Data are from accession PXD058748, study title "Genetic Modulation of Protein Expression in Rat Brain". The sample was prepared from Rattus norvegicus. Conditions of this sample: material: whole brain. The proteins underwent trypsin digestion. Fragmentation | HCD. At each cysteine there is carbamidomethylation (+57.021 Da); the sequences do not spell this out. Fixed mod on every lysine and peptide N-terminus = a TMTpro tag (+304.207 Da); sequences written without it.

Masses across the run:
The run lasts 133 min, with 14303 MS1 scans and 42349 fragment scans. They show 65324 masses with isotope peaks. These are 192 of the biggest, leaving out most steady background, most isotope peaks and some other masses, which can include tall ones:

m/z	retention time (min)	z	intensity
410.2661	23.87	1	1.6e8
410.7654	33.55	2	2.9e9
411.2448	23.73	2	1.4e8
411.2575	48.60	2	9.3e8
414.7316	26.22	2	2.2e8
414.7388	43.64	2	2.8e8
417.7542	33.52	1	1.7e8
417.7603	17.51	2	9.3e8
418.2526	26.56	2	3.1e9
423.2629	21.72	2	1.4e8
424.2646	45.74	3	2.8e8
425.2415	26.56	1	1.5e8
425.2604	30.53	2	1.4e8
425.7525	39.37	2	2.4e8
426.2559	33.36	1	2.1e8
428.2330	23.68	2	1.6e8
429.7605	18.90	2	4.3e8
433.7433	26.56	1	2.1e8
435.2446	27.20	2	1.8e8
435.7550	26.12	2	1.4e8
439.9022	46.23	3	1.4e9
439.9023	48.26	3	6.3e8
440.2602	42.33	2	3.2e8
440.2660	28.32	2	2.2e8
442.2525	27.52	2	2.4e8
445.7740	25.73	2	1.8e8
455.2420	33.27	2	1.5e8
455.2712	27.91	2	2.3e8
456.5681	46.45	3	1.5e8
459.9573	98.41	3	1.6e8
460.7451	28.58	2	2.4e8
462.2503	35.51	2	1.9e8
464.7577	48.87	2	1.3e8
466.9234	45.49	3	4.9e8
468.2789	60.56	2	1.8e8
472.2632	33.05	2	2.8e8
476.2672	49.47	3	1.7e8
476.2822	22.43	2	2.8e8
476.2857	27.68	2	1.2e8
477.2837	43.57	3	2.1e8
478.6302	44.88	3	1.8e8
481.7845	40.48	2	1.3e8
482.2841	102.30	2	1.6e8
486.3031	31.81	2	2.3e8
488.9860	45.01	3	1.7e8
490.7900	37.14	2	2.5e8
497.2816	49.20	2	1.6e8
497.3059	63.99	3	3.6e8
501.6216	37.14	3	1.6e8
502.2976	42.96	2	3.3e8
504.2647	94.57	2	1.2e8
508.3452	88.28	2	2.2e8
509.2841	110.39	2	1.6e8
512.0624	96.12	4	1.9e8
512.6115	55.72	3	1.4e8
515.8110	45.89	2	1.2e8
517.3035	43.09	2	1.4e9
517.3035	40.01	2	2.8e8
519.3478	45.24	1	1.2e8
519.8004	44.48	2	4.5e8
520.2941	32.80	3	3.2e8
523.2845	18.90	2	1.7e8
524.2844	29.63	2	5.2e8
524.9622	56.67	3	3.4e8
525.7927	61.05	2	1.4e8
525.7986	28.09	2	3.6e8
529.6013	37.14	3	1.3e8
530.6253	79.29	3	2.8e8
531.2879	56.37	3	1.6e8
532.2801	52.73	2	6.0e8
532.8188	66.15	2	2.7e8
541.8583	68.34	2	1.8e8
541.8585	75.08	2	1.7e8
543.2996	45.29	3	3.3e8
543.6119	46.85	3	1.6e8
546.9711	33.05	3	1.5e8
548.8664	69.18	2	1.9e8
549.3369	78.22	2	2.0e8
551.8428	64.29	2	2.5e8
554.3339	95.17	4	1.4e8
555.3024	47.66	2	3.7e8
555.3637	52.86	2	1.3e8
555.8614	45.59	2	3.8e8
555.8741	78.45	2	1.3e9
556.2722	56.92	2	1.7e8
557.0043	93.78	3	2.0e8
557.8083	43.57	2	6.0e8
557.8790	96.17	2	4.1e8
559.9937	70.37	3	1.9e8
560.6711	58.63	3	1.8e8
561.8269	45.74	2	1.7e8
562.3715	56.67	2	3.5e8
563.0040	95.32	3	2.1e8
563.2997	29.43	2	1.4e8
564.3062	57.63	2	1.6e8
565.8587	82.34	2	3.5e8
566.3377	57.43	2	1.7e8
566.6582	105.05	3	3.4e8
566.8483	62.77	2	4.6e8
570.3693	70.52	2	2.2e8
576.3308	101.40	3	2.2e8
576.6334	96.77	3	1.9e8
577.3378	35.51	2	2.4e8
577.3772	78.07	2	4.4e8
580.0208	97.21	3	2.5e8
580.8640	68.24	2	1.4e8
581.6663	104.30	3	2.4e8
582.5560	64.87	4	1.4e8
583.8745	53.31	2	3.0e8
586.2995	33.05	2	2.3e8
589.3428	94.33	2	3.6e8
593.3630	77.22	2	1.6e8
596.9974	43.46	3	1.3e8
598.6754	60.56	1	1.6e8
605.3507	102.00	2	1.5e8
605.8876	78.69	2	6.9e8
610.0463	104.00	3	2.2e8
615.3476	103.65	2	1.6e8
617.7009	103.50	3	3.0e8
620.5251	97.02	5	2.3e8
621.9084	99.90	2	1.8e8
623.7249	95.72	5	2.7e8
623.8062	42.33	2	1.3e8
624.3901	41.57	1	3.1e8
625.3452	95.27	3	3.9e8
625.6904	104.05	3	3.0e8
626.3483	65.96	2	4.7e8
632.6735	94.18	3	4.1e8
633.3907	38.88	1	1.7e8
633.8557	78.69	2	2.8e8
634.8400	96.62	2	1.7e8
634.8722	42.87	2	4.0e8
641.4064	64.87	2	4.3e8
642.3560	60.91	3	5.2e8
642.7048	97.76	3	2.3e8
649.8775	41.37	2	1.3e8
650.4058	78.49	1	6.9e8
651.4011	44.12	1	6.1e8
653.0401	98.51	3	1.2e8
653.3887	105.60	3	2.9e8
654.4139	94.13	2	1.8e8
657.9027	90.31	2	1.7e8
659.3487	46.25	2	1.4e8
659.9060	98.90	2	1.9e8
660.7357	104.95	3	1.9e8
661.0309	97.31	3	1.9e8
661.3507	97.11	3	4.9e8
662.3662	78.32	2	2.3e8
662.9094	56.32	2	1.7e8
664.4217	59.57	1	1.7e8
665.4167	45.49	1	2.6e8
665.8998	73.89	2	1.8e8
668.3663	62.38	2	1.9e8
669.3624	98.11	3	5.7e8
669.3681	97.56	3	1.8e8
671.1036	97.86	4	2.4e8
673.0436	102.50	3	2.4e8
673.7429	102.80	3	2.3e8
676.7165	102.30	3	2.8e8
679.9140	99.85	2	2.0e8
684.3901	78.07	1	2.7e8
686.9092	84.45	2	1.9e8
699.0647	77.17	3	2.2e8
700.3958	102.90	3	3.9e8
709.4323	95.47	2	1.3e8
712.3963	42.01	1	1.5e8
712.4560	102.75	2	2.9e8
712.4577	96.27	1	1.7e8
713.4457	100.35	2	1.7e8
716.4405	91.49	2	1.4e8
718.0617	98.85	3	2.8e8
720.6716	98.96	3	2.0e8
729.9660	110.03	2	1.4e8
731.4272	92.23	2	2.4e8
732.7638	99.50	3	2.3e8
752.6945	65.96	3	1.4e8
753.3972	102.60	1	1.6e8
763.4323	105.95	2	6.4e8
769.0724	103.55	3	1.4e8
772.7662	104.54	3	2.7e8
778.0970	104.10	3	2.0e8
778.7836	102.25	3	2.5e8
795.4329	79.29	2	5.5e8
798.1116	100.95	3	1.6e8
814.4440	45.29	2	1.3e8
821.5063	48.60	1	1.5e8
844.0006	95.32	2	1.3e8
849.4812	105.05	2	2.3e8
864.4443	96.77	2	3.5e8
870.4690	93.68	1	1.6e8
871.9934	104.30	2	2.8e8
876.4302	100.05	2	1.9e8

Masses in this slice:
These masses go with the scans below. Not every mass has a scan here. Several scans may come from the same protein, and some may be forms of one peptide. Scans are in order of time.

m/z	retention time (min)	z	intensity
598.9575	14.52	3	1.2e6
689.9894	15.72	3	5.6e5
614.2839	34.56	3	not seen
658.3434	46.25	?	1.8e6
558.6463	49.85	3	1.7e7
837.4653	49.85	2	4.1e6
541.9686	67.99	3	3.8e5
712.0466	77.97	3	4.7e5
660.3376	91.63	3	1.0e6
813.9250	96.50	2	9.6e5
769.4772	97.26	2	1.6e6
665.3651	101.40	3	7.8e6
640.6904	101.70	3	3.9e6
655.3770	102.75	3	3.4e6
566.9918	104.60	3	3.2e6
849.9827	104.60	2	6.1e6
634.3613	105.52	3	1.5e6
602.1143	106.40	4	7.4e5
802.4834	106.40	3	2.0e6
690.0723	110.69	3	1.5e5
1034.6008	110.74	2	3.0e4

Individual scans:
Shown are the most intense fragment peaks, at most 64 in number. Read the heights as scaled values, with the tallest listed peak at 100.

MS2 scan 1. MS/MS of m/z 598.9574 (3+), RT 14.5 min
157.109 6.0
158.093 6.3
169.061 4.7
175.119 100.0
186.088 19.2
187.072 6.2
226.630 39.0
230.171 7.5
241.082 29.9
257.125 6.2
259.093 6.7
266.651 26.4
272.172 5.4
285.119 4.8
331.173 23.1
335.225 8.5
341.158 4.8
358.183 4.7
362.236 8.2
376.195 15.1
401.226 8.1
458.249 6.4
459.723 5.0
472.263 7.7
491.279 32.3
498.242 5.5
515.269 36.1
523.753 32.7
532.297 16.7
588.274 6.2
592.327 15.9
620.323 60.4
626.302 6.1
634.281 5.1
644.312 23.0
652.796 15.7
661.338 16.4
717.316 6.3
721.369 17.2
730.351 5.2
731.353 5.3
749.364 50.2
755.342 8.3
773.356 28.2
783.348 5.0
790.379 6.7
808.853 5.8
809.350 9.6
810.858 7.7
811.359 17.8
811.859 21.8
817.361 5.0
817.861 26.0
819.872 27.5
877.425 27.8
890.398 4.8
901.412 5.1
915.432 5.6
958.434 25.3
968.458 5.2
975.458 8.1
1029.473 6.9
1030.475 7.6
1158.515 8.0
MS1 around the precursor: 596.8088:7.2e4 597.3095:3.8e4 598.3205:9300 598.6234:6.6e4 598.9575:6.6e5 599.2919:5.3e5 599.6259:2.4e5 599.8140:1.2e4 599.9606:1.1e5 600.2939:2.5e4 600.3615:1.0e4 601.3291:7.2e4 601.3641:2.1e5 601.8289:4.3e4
Leading candidate: GEEEAGQEEGGSRR
Confidence: 99%
From: E3 ubiquitin-protein ligase HUWE1 (Huwe1, P51593)
Fragment ions: 157.109 = y1-H2O | 158.093 = y1-NH3 | 169.061 = int. EG-H2O | 175.119 = y1 | 186.088 = int. GQ | 187.072 = int. EG | 241.082 = int. EE-H2O | 257.125 = int. AGQ | 259.093 = int. EE | 266.651 = y5^2 | 331.173 = y6^2 | 358.183 = int. GGSR | 362.236 = b1 | 401.226 = y3-NH3 | 458.249 = y4-NH3 | 459.723 = y8^2 | 491.279 = b2 | 515.269 = y5-NH3 | 523.753 = y10^2 | 532.297 = y5 | 588.274 = y11^2 | 592.327 = a3 | 620.323 = b3 | 644.312 = y6-NH3 | 652.796 = y12^2 | 661.338 = y6 | 717.316 = y13^2 | 721.369 = a4 | 731.353 = b4-H2O | 749.364 = b4 | 773.356 = y7-NH3 | 790.379 = y7 | 877.425 = b6 | 901.412 = y8-NH3 | 958.434 = y9-NH3 | 975.458 = y9 | 1029.473 = y10-NH3 | 1030.475 = y10-NH3 M+1 | 1158.515 = y11-NH3

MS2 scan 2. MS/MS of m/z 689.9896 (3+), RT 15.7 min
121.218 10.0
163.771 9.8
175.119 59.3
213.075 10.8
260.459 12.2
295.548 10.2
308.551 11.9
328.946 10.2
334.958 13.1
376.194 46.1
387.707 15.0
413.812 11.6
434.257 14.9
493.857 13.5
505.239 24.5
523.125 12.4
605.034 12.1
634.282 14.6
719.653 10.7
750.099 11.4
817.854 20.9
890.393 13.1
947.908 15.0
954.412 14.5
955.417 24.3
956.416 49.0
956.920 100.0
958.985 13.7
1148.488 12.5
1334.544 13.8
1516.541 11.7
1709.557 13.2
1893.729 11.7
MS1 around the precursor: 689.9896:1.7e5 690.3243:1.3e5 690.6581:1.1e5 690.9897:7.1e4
Leading candidate: EGSRGEEEAGQEEGGSR
Confidence: 99%
From: E3 ubiquitin-protein ligase HUWE1 (Huwe1, P51593)
Fragment ions: 175.119 = y1 | 376.194 = y4 | 387.707 = b5-NH3^2 | 434.257 = b1 | 505.239 = y5 | 634.282 = y6 | 817.854 = y16^2 | 890.393 = y9 | 1148.488 = y11 | 1334.544 = y13

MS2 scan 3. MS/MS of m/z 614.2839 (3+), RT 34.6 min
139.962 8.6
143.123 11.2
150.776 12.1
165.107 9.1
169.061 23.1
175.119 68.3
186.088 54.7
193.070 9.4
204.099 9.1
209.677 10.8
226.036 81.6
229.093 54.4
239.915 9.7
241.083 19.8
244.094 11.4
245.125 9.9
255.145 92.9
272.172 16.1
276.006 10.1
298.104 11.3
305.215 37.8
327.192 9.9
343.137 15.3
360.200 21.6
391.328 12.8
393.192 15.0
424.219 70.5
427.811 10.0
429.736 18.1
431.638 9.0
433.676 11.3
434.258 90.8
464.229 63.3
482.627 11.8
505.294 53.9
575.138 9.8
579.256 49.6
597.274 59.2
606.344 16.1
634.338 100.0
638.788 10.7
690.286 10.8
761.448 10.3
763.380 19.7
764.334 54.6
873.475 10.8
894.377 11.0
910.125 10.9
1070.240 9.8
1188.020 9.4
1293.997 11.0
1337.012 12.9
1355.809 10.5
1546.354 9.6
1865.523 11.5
Leading candidate: EAEEGQEGQDAMSR
Confidence: 99%
From: Unc-13 homolog A (Unc13a, A0A8I5ZWH4)
Fragment ions: 175.119 = y1 | 245.125 = y2-NH3 | 305.215 = cleaved tag | 393.192 = y3 | 434.258 = b1 | 464.229 = y4 | 505.294 = b2 | 579.256 = y5 | 606.344 = a3 | 634.338 = b3 | 690.286 = y6-NH3 | 763.380 = b4 | 764.334 = y7

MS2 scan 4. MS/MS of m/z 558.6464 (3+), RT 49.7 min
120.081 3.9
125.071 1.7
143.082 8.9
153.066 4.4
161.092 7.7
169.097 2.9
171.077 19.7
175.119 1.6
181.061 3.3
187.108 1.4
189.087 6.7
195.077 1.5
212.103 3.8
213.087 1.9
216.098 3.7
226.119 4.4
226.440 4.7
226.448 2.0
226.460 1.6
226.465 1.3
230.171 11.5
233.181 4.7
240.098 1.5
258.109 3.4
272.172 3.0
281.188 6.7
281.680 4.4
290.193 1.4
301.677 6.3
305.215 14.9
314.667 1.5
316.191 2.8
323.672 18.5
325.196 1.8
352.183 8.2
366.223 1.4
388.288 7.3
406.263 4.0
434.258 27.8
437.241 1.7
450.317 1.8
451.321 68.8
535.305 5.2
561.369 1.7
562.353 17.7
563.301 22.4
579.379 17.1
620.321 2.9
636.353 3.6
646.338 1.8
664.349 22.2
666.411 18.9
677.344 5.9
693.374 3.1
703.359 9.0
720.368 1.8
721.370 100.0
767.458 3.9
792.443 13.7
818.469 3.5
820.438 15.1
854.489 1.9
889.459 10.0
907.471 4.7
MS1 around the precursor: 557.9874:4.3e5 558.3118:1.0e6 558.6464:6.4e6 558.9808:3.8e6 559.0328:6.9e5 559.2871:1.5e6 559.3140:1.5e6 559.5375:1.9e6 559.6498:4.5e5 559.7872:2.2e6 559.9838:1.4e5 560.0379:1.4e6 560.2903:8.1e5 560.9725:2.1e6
Leading candidate: EETGVSTSQK
Confidence: 99%
From: Mitochondrial import inner membrane translocase subunit Tim21 (Timm21, Q5U2X7)
Fragment ions: 161.092 = int. ST-CO | 169.097 = int. VS-H2O | 171.077 = int. ST-H2O | 187.108 = int. VS | 189.087 = int. ST | 216.098 = int. SQ | 281.680 = y2-NH3^2 | 290.193 = y2^2 | 305.215 = cleaved tag | 325.196 = y3-NH3^2 | 406.263 = a1 | 434.258 = b1 | 451.321 = y1 | 535.305 = a2 | 561.369 = y2-H2O | 562.353 = y2-NH3 | 563.301 = b2 | 579.379 = y2 | 636.353 = a3 | 646.338 = b3-H2O | 664.349 = b3 | 666.411 = y3 | 693.374 = a4 | 703.359 = b4-H2O | 721.370 = b4 | 767.458 = y4 | 792.443 = a5 | 820.438 = b5 | 854.489 = y5 | 889.459 = b6-H2O | 907.471 = b6

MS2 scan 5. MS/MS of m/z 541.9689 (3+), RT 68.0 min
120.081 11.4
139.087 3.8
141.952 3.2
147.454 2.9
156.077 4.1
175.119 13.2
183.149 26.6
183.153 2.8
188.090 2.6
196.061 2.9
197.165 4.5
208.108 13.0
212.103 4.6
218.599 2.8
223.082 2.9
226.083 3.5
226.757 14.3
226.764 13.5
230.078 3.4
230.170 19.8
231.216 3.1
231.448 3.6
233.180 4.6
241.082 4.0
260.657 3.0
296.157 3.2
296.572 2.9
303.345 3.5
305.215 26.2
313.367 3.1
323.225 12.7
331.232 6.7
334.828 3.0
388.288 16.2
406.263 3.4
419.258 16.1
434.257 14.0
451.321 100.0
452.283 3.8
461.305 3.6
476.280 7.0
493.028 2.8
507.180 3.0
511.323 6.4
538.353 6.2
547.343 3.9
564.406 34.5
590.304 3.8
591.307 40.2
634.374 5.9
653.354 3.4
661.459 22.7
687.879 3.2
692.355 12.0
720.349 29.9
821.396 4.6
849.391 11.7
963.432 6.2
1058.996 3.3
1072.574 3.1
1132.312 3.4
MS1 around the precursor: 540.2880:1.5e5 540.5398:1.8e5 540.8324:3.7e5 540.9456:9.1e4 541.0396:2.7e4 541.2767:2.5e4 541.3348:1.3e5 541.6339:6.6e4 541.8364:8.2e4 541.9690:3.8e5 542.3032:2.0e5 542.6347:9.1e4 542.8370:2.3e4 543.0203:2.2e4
Leading candidate: NGDEENPLK
Confidence: 99%
From: RNA-binding protein 5 (Rbm5, B2GV05)
Fragment ions: 212.103 = int. NP | 305.215 = cleaved tag | 331.232 = y3^2 | 419.258 = b1 | 451.321 = y1 | 476.280 = b2 | 564.406 = y2 | 591.307 = b3 | 661.459 = y3 | 692.355 = a4 | 720.349 = b4 | 821.396 = a5 | 849.391 = b5 | 963.432 = b6

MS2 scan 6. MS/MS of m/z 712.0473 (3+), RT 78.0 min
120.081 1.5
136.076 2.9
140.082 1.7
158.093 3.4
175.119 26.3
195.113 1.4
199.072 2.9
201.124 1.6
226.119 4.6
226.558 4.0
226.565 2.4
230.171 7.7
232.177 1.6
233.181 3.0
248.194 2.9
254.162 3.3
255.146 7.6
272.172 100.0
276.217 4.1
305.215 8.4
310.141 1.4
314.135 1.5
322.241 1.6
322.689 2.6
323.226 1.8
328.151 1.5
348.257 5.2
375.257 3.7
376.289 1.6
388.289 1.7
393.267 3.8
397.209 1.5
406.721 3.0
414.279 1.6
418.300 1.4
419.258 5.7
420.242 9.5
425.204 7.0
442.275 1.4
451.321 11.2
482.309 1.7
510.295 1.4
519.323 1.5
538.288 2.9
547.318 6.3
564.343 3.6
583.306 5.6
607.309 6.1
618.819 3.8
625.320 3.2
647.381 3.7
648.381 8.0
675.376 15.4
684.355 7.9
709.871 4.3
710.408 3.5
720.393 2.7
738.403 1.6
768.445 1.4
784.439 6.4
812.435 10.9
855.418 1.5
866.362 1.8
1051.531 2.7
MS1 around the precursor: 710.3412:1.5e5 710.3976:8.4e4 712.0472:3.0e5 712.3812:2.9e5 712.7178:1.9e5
Leading candidate: NQQHPPTELSIPTDPR
Confidence: 90%
From: Zinc finger CCCH type containing 6 (Predicted) (Zc3h6, A6HQ43)
Fragment ions: 158.093 = y1-NH3 | 175.119 = y1 | 195.113 = int. PP | 201.124 = int. LS | 254.162 = y2-H2O | 255.146 = y2-NH3 | 272.172 = y2 | 305.215 = cleaved tag | 310.141 = int. PTE-H2O | 314.135 = int. PTD | 328.151 = int. PTE | 406.721 = b4^2 | 419.258 = b1 | 425.204 = int. PPTE | 519.323 = a2 | 538.288 = int. PPTEL | 547.318 = b2 | 618.819 = b8^2 | 625.320 = int. PPTELS | 647.381 = a3 | 675.376 = b3 | 709.871 = b10-H2O^2 | 784.439 = a4 | 812.435 = b4

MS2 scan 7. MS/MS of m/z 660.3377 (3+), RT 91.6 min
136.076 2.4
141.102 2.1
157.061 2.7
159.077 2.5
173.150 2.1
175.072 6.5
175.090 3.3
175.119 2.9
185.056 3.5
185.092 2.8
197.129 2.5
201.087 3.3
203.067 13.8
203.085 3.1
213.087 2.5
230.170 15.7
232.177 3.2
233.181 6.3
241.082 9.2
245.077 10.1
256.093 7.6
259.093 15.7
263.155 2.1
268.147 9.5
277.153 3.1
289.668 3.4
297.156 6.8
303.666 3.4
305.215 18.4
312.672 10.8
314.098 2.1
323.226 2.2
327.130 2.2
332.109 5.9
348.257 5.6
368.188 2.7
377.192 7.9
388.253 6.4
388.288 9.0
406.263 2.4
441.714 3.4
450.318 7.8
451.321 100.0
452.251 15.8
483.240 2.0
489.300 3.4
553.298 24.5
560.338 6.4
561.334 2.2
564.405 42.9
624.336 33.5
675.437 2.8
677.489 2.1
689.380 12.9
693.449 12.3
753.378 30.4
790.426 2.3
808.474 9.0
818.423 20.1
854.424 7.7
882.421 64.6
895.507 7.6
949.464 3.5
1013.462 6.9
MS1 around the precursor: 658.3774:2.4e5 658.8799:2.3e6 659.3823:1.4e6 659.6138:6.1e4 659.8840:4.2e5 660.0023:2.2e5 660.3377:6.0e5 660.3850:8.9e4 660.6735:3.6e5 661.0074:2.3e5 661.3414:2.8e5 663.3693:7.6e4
Leading candidate: M[+15.9949]TAEEMASDELK
Confidence: 99%
From: Transcription elongation factor A protein 1 (Tcea1, Q4KLL0)
Fragment ions: 159.077 = int. AS | 175.072 = int. SD-CO | 175.090 = int. MA-CO | 185.056 = int. SD-H2O | 201.087 = int. AE | 203.067 = int. SD | 203.085 = int. MA | 241.082 = int. EE-H2O | 245.077 = int. DE | 259.093 = int. EE | 305.215 = cleaved tag | 314.098 = int. SDE-H2O | 332.109 = int. SDE | 451.321 = y1 | 452.251 = b1 | 489.300 = b2-CH4SO | 553.298 = b2 | 560.338 = b3-CH4SO | 564.405 = y2 | 624.336 = b3 | 675.437 = y3-H2O | 689.380 = b4-CH4SO | 693.449 = y3 | 753.378 = b4 | 808.474 = y4 | 818.423 = b5-CH4SO | 854.424 = a5 | 882.421 = b5 | 895.507 = y5 | 949.464 = b6-CH4SO | 1013.462 = b6

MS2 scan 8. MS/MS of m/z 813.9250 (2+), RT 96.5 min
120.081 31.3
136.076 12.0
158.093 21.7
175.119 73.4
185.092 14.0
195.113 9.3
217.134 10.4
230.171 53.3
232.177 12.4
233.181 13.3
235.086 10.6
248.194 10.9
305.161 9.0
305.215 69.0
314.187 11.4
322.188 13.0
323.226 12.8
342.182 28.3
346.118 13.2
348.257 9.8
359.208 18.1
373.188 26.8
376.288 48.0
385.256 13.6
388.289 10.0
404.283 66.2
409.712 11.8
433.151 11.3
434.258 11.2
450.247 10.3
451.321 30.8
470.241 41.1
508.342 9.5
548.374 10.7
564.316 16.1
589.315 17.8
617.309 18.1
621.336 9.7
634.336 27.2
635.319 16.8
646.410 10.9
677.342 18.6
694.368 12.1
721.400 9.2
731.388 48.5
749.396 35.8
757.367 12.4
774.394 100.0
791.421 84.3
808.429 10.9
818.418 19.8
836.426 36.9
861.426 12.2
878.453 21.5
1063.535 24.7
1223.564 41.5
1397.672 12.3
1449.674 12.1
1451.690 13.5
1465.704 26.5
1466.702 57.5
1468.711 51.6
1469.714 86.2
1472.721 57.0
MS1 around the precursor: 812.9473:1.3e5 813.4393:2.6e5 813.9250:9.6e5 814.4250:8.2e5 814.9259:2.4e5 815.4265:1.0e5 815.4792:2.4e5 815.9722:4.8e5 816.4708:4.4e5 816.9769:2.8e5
Leading candidate: VCGQSPPFQFR
Confidence: 99%
From: Calcium-binding and coiled-coil domain-containing protein 1 (Calcoco1, Q66HR5)
Fragment ions: 120.081 = imm F | 158.093 = y1-NH3 | 175.119 = y1 | 185.092 = int. SP | 195.113 = int. PP | 305.161 = y2-NH3 | 305.215 = cleaved tag | 322.188 = y2 | 342.182 = int. PPF | 346.118 = int. CGQ | 373.188 = int. PFQ | 376.288 = a1 | 404.283 = b1 | 433.151 = int. CGQS | 450.247 = y3 | 470.241 = int. PPFQ | 564.316 = b2 | 617.309 = int. PPFQF | 621.336 = b3 | 677.342 = y5-NH3 | 694.368 = y5 | 721.400 = a4 | 731.388 = b4-H2O | 749.396 = b4 | 774.394 = y6-NH3 | 791.421 = y6 | 808.429 = a5 | 818.418 = b5-H2O | 836.426 = b5 | 861.426 = y7-NH3 | 878.453 = y7 | 1063.535 = y9 | 1223.564 = y10

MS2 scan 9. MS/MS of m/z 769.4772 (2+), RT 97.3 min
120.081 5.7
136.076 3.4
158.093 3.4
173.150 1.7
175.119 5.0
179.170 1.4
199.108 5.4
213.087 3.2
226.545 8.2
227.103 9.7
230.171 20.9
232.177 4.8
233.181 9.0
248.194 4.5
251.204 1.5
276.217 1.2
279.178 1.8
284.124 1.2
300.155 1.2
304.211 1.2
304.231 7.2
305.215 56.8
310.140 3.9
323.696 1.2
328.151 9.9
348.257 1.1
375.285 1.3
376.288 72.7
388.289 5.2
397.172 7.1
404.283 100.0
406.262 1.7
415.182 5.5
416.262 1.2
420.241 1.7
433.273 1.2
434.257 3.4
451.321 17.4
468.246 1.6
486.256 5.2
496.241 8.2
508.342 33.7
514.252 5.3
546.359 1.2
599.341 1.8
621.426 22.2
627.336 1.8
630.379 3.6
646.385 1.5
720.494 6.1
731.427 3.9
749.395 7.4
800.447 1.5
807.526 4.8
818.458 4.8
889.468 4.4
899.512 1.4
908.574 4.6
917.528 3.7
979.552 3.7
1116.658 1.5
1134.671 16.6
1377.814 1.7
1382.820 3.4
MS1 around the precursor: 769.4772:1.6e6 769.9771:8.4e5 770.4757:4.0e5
Leading candidate: VPETSVLGK
Confidence: 99%
From: Short/branched chain specific acyl-CoA dehydrogenase, mitochondrial (Acadsb, P70584)
Fragment ions: 199.108 = int. PE-CO | 227.103 = int. PE | 305.215 = cleaved tag | 310.140 = int. PET-H2O | 328.151 = int. PET | 376.288 = a1 | 404.283 = b1 | 415.182 = int. PETS | 451.321 = y1 | 508.342 = y2 | 514.252 = int. PETSV | 621.426 = y3 | 627.336 = int. PETSVL | 630.379 = b3 | 720.494 = y4 | 731.427 = b4 | 800.447 = b5-H2O | 807.526 = y5 | 818.458 = b5 | 899.512 = b6-H2O | 908.574 = y6 | 917.528 = b6 | 1116.658 = y8-H2O | 1134.671 = y8

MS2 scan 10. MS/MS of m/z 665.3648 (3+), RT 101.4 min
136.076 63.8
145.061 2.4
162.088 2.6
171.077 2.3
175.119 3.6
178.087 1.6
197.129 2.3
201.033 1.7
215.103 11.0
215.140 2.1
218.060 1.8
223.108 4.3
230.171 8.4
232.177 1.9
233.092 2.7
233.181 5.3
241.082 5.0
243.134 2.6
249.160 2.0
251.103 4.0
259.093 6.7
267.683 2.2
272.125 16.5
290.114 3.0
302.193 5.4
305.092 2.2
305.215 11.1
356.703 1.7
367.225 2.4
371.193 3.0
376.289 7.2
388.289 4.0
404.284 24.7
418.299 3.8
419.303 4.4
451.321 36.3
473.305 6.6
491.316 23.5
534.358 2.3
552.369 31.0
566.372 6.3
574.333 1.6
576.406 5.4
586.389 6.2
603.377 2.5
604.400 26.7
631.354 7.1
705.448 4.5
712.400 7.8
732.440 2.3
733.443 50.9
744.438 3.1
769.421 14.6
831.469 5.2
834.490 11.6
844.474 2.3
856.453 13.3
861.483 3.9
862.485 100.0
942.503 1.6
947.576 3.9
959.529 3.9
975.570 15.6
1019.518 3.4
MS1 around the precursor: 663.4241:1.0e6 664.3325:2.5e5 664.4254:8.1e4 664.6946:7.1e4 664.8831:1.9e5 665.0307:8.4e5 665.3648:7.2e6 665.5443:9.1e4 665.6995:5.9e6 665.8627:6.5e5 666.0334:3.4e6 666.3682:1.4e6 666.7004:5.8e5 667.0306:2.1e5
Leading candidate: VSLEEIYSGCTK
Confidence: 99%
From: DnaJ (Hsp40) homolog, subfamily B, member 4 (Dnajb4, A0A9K3Y755)
Fragment ions: 136.076 = imm Y | 145.061 = int. SG | 215.140 = int. LE-CO | 218.060 = int. GC | 223.108 = int. YS-CO | 233.092 = int. YS-H2O | 241.082 = int. EE-H2O | 243.134 = int. LE | 251.103 = int. YS | 259.093 = int. EE | 267.683 = y2-H2O^2 | 305.092 = int. SGC | 305.215 = cleaved tag | 356.703 = y3^2 | 376.289 = a1 | 404.284 = b1 | 451.321 = y1 | 473.305 = b2-H2O | 491.316 = b2 | 534.358 = y2-H2O | 552.369 = y2 | 576.406 = a3 | 586.389 = b3-H2O | 604.400 = b3 | 705.448 = a4 | 712.400 = y3 | 733.443 = b4 | 769.421 = y4 | 834.490 = a5 | 844.474 = b5-H2O | 856.453 = y5 | 862.485 = b5 | 947.576 = a6 | 975.570 = b6 | 1019.518 = y6

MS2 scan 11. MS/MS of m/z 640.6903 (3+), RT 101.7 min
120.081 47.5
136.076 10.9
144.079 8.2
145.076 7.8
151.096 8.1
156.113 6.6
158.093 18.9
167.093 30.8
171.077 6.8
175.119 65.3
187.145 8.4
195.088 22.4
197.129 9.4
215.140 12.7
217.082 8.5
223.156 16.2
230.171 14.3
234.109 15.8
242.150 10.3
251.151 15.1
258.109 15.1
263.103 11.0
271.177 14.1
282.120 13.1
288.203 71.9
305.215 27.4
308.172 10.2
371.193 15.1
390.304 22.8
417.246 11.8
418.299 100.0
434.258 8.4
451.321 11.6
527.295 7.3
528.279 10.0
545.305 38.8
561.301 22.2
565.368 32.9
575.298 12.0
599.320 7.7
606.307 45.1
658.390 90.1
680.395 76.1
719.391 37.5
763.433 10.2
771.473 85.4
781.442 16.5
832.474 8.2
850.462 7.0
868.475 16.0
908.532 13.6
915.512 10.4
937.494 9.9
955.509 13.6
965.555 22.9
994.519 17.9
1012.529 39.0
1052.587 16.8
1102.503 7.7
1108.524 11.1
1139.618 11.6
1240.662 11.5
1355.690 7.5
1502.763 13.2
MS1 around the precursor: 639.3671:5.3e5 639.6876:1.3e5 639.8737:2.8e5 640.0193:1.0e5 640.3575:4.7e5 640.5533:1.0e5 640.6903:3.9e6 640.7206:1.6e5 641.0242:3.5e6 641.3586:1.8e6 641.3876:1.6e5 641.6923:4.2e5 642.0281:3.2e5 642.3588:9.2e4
Leading candidate: IFDTSSGHLIQELR
Confidence: 99%
From: WD repeat domain phosphoinositide-interacting protein 3 (Wdr45b, Q2MCP5)
Fragment ions: 120.081 = imm F | 158.093 = y1-NH3 | 167.093 = int. GH-CO | 175.119 = y1 | 195.088 = int. GH | 217.082 = int. DT | 223.156 = int. HL-CO | 242.150 = int. IQ | 251.151 = int. HL | 258.109 = int. QE | 263.103 = int. FD | 271.177 = y2-NH3 | 282.120 = int. SGH | 288.203 = y2 | 305.215 = cleaved tag | 308.172 = int. GHL | 371.193 = int. IQE | 390.304 = a1 | 417.246 = y3 | 418.299 = b1 | 527.295 = y4-H2O | 528.279 = y4-NH3 | 545.305 = y4 | 565.368 = b2 | 575.298 = b8^2 | 658.390 = y5 | 680.395 = b3 | 763.433 = b4-H2O | 771.473 = y6 | 781.442 = b4 | 850.462 = b5-H2O | 868.475 = b5 | 908.532 = y7 | 937.494 = b6-H2O | 955.509 = b6 | 965.555 = y8 | 994.519 = b7-H2O | 1012.529 = b7 | 1052.587 = y9 | 1139.618 = y10 | 1240.662 = y11 | 1355.690 = y12 | 1502.763 = y13

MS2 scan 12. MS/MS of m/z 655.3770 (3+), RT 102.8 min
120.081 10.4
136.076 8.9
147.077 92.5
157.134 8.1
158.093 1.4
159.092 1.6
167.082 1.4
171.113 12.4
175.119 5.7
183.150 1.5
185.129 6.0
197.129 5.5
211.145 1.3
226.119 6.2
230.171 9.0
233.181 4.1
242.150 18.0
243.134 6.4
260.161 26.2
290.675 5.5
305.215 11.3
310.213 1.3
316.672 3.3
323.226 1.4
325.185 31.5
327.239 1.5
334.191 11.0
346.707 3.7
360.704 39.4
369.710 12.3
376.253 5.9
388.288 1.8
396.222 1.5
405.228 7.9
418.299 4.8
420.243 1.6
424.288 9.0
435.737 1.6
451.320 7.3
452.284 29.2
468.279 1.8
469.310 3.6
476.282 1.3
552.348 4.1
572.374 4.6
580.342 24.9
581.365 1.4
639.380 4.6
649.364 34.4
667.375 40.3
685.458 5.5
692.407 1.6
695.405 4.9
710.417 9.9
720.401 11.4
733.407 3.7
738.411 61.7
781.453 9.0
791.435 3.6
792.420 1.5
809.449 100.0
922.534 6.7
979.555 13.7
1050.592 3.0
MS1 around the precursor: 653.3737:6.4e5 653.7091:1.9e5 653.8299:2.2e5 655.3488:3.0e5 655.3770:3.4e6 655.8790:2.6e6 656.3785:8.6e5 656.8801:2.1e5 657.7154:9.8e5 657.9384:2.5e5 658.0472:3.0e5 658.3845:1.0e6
Leading candidate: IKDTCAGAARHR
Confidence: 60%
From: tRNA pseudouridine synthase (Pusl1, A0A8I6A202), if the peptide is right
Fragment ions: 158.093 = y1-NH3 | 175.119 = y1 | 305.215 = cleaved tag | 334.191 = y6^2 | 369.710 = y7^2 | 418.299 = b1 | 468.279 = y3 | 667.375 = y6 | 738.411 = y7

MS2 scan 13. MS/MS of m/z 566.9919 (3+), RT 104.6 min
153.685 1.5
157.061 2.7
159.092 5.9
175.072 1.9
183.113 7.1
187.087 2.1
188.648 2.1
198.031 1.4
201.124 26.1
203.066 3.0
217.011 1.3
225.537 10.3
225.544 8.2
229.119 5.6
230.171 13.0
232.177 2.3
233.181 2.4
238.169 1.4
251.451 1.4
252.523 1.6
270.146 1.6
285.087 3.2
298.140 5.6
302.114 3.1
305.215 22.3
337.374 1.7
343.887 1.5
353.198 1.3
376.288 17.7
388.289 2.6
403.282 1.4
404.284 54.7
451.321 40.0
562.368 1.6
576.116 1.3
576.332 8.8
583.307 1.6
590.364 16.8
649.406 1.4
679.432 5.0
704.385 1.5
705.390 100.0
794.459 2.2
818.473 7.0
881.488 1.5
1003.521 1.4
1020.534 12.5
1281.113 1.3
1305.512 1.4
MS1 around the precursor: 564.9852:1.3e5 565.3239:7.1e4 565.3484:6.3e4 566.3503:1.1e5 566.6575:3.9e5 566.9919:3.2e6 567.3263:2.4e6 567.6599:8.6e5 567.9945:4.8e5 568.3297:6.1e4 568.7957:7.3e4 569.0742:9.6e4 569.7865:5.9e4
Leading candidate: VWDLSDIDK
Confidence: 99%
From: Epidermal growth factor receptor substrate 15-like 1 (Eps15l1, A0A8I6A726)
Fragment ions: 159.092 = imm W | 175.072 = int. SD-CO | 183.113 = int. LS-H2O | 201.124 = int. LS | 203.066 = int. SD | 229.119 = int. DL | 302.114 = int. WD | 305.215 = cleaved tag | 376.288 = a1 | 404.284 = b1 | 451.321 = y1 | 562.368 = a2 | 590.364 = b2 | 679.432 = y3 | 705.390 = b3 | 794.459 = y4 | 818.473 = b4 | 881.488 = y5 | 1020.534 = b6

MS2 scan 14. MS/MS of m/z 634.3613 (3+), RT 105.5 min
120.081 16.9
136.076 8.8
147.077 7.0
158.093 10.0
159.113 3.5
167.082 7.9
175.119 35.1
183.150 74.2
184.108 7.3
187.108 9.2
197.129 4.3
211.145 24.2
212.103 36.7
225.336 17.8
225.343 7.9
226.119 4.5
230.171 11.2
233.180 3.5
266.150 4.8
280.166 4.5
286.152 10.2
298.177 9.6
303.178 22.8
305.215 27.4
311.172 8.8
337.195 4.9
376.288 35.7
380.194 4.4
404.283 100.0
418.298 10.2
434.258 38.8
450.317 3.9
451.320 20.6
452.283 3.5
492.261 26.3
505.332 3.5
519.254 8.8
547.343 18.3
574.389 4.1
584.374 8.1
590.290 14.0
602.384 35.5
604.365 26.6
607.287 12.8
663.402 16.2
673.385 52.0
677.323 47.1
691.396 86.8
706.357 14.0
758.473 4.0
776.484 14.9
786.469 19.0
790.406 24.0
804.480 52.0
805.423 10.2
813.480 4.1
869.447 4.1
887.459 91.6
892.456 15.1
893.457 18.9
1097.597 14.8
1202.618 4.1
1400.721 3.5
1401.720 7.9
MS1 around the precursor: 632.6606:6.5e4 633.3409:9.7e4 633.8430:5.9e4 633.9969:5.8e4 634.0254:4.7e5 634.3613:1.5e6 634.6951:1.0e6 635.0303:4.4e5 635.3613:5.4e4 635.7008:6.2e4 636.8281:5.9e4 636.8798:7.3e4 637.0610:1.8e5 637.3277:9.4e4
Leading candidate: ELGSLPLPLSASEQR
Confidence: 99%
From: Syntaxin-12 (Stx12, G3V7P1)
Fragment ions: 158.093 = y1-NH3 | 175.119 = y1 | 183.150 = int. LP-CO | 211.145 = int. LP | 280.166 = int. SLP-H2O | 286.152 = y2-NH3 | 298.177 = int. SLP | 303.178 = y2 | 305.215 = cleaved tag | 434.258 = b1 | 492.261 = y9-NH3^2 | 519.254 = y4 | 547.343 = b2 | 590.290 = y5 | 604.365 = b3 | 663.402 = a4 | 673.385 = b4-H2O | 677.323 = y6 | 691.396 = b4 | 776.484 = a5 | 786.469 = b5-H2O | 790.406 = y7 | 804.480 = b5 | 869.447 = y8-H2O | 887.459 = y8 | 1097.597 = y10

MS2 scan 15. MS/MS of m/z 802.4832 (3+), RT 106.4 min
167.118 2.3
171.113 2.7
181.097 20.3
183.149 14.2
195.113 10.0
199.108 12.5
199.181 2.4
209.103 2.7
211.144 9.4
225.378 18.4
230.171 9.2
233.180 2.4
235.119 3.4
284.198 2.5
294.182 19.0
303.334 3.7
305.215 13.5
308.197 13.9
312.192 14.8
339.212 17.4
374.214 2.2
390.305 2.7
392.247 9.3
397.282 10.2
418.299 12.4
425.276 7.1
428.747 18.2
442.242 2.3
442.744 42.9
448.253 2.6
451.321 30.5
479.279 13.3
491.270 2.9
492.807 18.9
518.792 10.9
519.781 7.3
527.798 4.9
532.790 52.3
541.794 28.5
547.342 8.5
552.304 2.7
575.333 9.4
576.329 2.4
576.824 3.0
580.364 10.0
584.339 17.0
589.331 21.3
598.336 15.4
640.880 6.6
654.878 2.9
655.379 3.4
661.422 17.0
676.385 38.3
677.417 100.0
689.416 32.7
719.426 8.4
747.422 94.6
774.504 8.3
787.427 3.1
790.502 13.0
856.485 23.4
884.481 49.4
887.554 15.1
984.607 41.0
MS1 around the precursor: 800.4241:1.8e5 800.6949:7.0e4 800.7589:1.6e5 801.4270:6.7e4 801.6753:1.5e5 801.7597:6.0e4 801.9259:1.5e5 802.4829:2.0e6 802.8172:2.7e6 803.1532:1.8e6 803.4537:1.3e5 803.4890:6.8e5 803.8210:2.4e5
Leading candidate: LEEAHPTLIIPPLPEK
Confidence: 99%
From: Sorting nexin 7 (Snx7, F7EXP7)
Fragment ions: 167.118 = int. PP-CO | 171.113 = int. PT-CO | 181.097 = int. PT-H2O | 183.149 = int. IP-CO | 195.113 = int. PP | 199.108 = int. PT | 209.103 = int. AH | 211.144 = int. IP | 235.119 = int. HP | 294.182 = int. PTL-H2O | 305.215 = cleaved tag | 308.197 = int. IPP | 312.192 = int. PTL | 339.212 = y3^2 | 390.305 = a1 | 418.299 = b1 | 425.276 = int. PTLI | 442.744 = b5^2 | 451.321 = y1 | 491.270 = b6^2 | 492.807 = y6^2 | 532.790 = b7-H2O^2 | 541.794 = b7^2 | 547.342 = b2 | 580.364 = y2 | 589.331 = b8-H2O^2 | 598.336 = b8^2 | 654.878 = b9^2 | 655.379 = b9^2 M+1 | 676.385 = b3 | 677.417 = y3 | 719.426 = a4 | 747.422 = b4 | 790.502 = y4 | 856.485 = a5 | 884.481 = b5 | 887.554 = y5 | 984.607 = y6

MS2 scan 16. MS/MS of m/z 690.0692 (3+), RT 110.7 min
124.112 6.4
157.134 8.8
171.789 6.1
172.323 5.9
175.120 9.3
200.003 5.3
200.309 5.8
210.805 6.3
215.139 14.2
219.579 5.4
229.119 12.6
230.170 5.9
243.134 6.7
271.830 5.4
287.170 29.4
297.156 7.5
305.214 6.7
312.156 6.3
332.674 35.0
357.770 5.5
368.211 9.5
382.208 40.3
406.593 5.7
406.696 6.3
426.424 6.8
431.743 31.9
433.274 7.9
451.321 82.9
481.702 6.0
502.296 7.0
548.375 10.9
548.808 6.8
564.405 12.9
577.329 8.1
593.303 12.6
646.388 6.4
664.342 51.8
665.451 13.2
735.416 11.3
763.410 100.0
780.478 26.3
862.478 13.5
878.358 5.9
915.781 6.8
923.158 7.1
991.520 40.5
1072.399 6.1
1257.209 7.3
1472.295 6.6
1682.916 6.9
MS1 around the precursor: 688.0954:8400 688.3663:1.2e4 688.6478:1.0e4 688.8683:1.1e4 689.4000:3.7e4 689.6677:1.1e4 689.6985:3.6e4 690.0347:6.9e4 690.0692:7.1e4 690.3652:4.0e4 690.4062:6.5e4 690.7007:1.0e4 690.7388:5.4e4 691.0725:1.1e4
Leading candidate: QCAVVELALDTIK
Confidence: 99%
From: Unc-13 homolog A (Unc13a, A0A8I5ZWH4)
Fragment ions: 215.139 = int. TI | 229.119 = int. VE | 243.134 = int. EL | 305.214 = cleaved tag | 433.274 = b1 | 451.321 = y1 | 564.405 = y2 | 593.303 = b2 | 664.342 = b3 | 665.451 = y3 | 735.416 = a4 | 763.410 = b4 | 780.478 = y4 | 862.478 = b5 | 991.520 = b6

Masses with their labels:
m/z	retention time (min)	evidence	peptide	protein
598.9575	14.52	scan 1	GEEEAGQEEGGSRR	Huwe1
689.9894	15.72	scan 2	EGSRGEEEAGQEEGGSR	Huwe1
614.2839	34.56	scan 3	EAEEGQEGQDAMSR	Unc13a
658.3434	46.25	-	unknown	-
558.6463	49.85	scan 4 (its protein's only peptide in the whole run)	EETGVSTSQK	Timm21 (rests on one peptide)
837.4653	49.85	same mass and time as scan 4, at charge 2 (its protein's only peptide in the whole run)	EETGVSTSQK	Timm21 (rests on one peptide)
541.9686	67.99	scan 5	NGDEENPLK	Rbm5
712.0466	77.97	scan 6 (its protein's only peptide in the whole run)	NQQHPPTELSIPTDPR	Zc3h6 (rests on one peptide)
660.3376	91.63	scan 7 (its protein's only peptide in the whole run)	M[+15.9949]TAEEMASDELK	Tcea1 (rests on one peptide)
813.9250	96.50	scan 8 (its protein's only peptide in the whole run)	VCGQSPPFQFR	Calcoco1 (rests on one peptide)
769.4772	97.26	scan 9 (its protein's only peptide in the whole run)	VPETSVLGK	Acadsb (rests on one peptide)
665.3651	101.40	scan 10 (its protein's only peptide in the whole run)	VSLEEIYSGCTK	Dnajb4 (rests on one peptide)
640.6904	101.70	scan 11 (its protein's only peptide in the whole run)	IFDTSSGHLIQELR	Wdr45b (rests on one peptide)
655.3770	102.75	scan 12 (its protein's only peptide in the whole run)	IKDTCAGAARHR (uncertain)	Pusl1, if the peptide is right (rests on one peptide)
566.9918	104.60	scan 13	VWDLSDIDK	Eps15l1
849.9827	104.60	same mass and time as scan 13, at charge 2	VWDLSDIDK	Eps15l1
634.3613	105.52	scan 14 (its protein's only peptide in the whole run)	ELGSLPLPLSASEQR	Stx12 (rests on one peptide)
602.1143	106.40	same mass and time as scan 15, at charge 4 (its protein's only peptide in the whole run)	LEEAHPTLIIPPLPEK	Snx7 (rests on one peptide)
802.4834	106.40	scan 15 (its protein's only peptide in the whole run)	LEEAHPTLIIPPLPEK	Snx7 (rests on one peptide)
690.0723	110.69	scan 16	QCAVVELALDTIK	Unc13a
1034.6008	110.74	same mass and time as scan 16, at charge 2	QCAVVELALDTIK	Unc13a

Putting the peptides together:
- Scans 1 and 2: 2 peptides of E3 ubiquitin-protein ligase HUWE1 (Huwe1, P51593). These scans cover residues 1372-1389 of its 4454 residues.
- Scans 3 and 16: 2 peptides of Unc-13 homolog A (Unc13a, A0A8I5ZWH4). These scans cover residues 446-459 and 1471-1483 of its 1735 residues.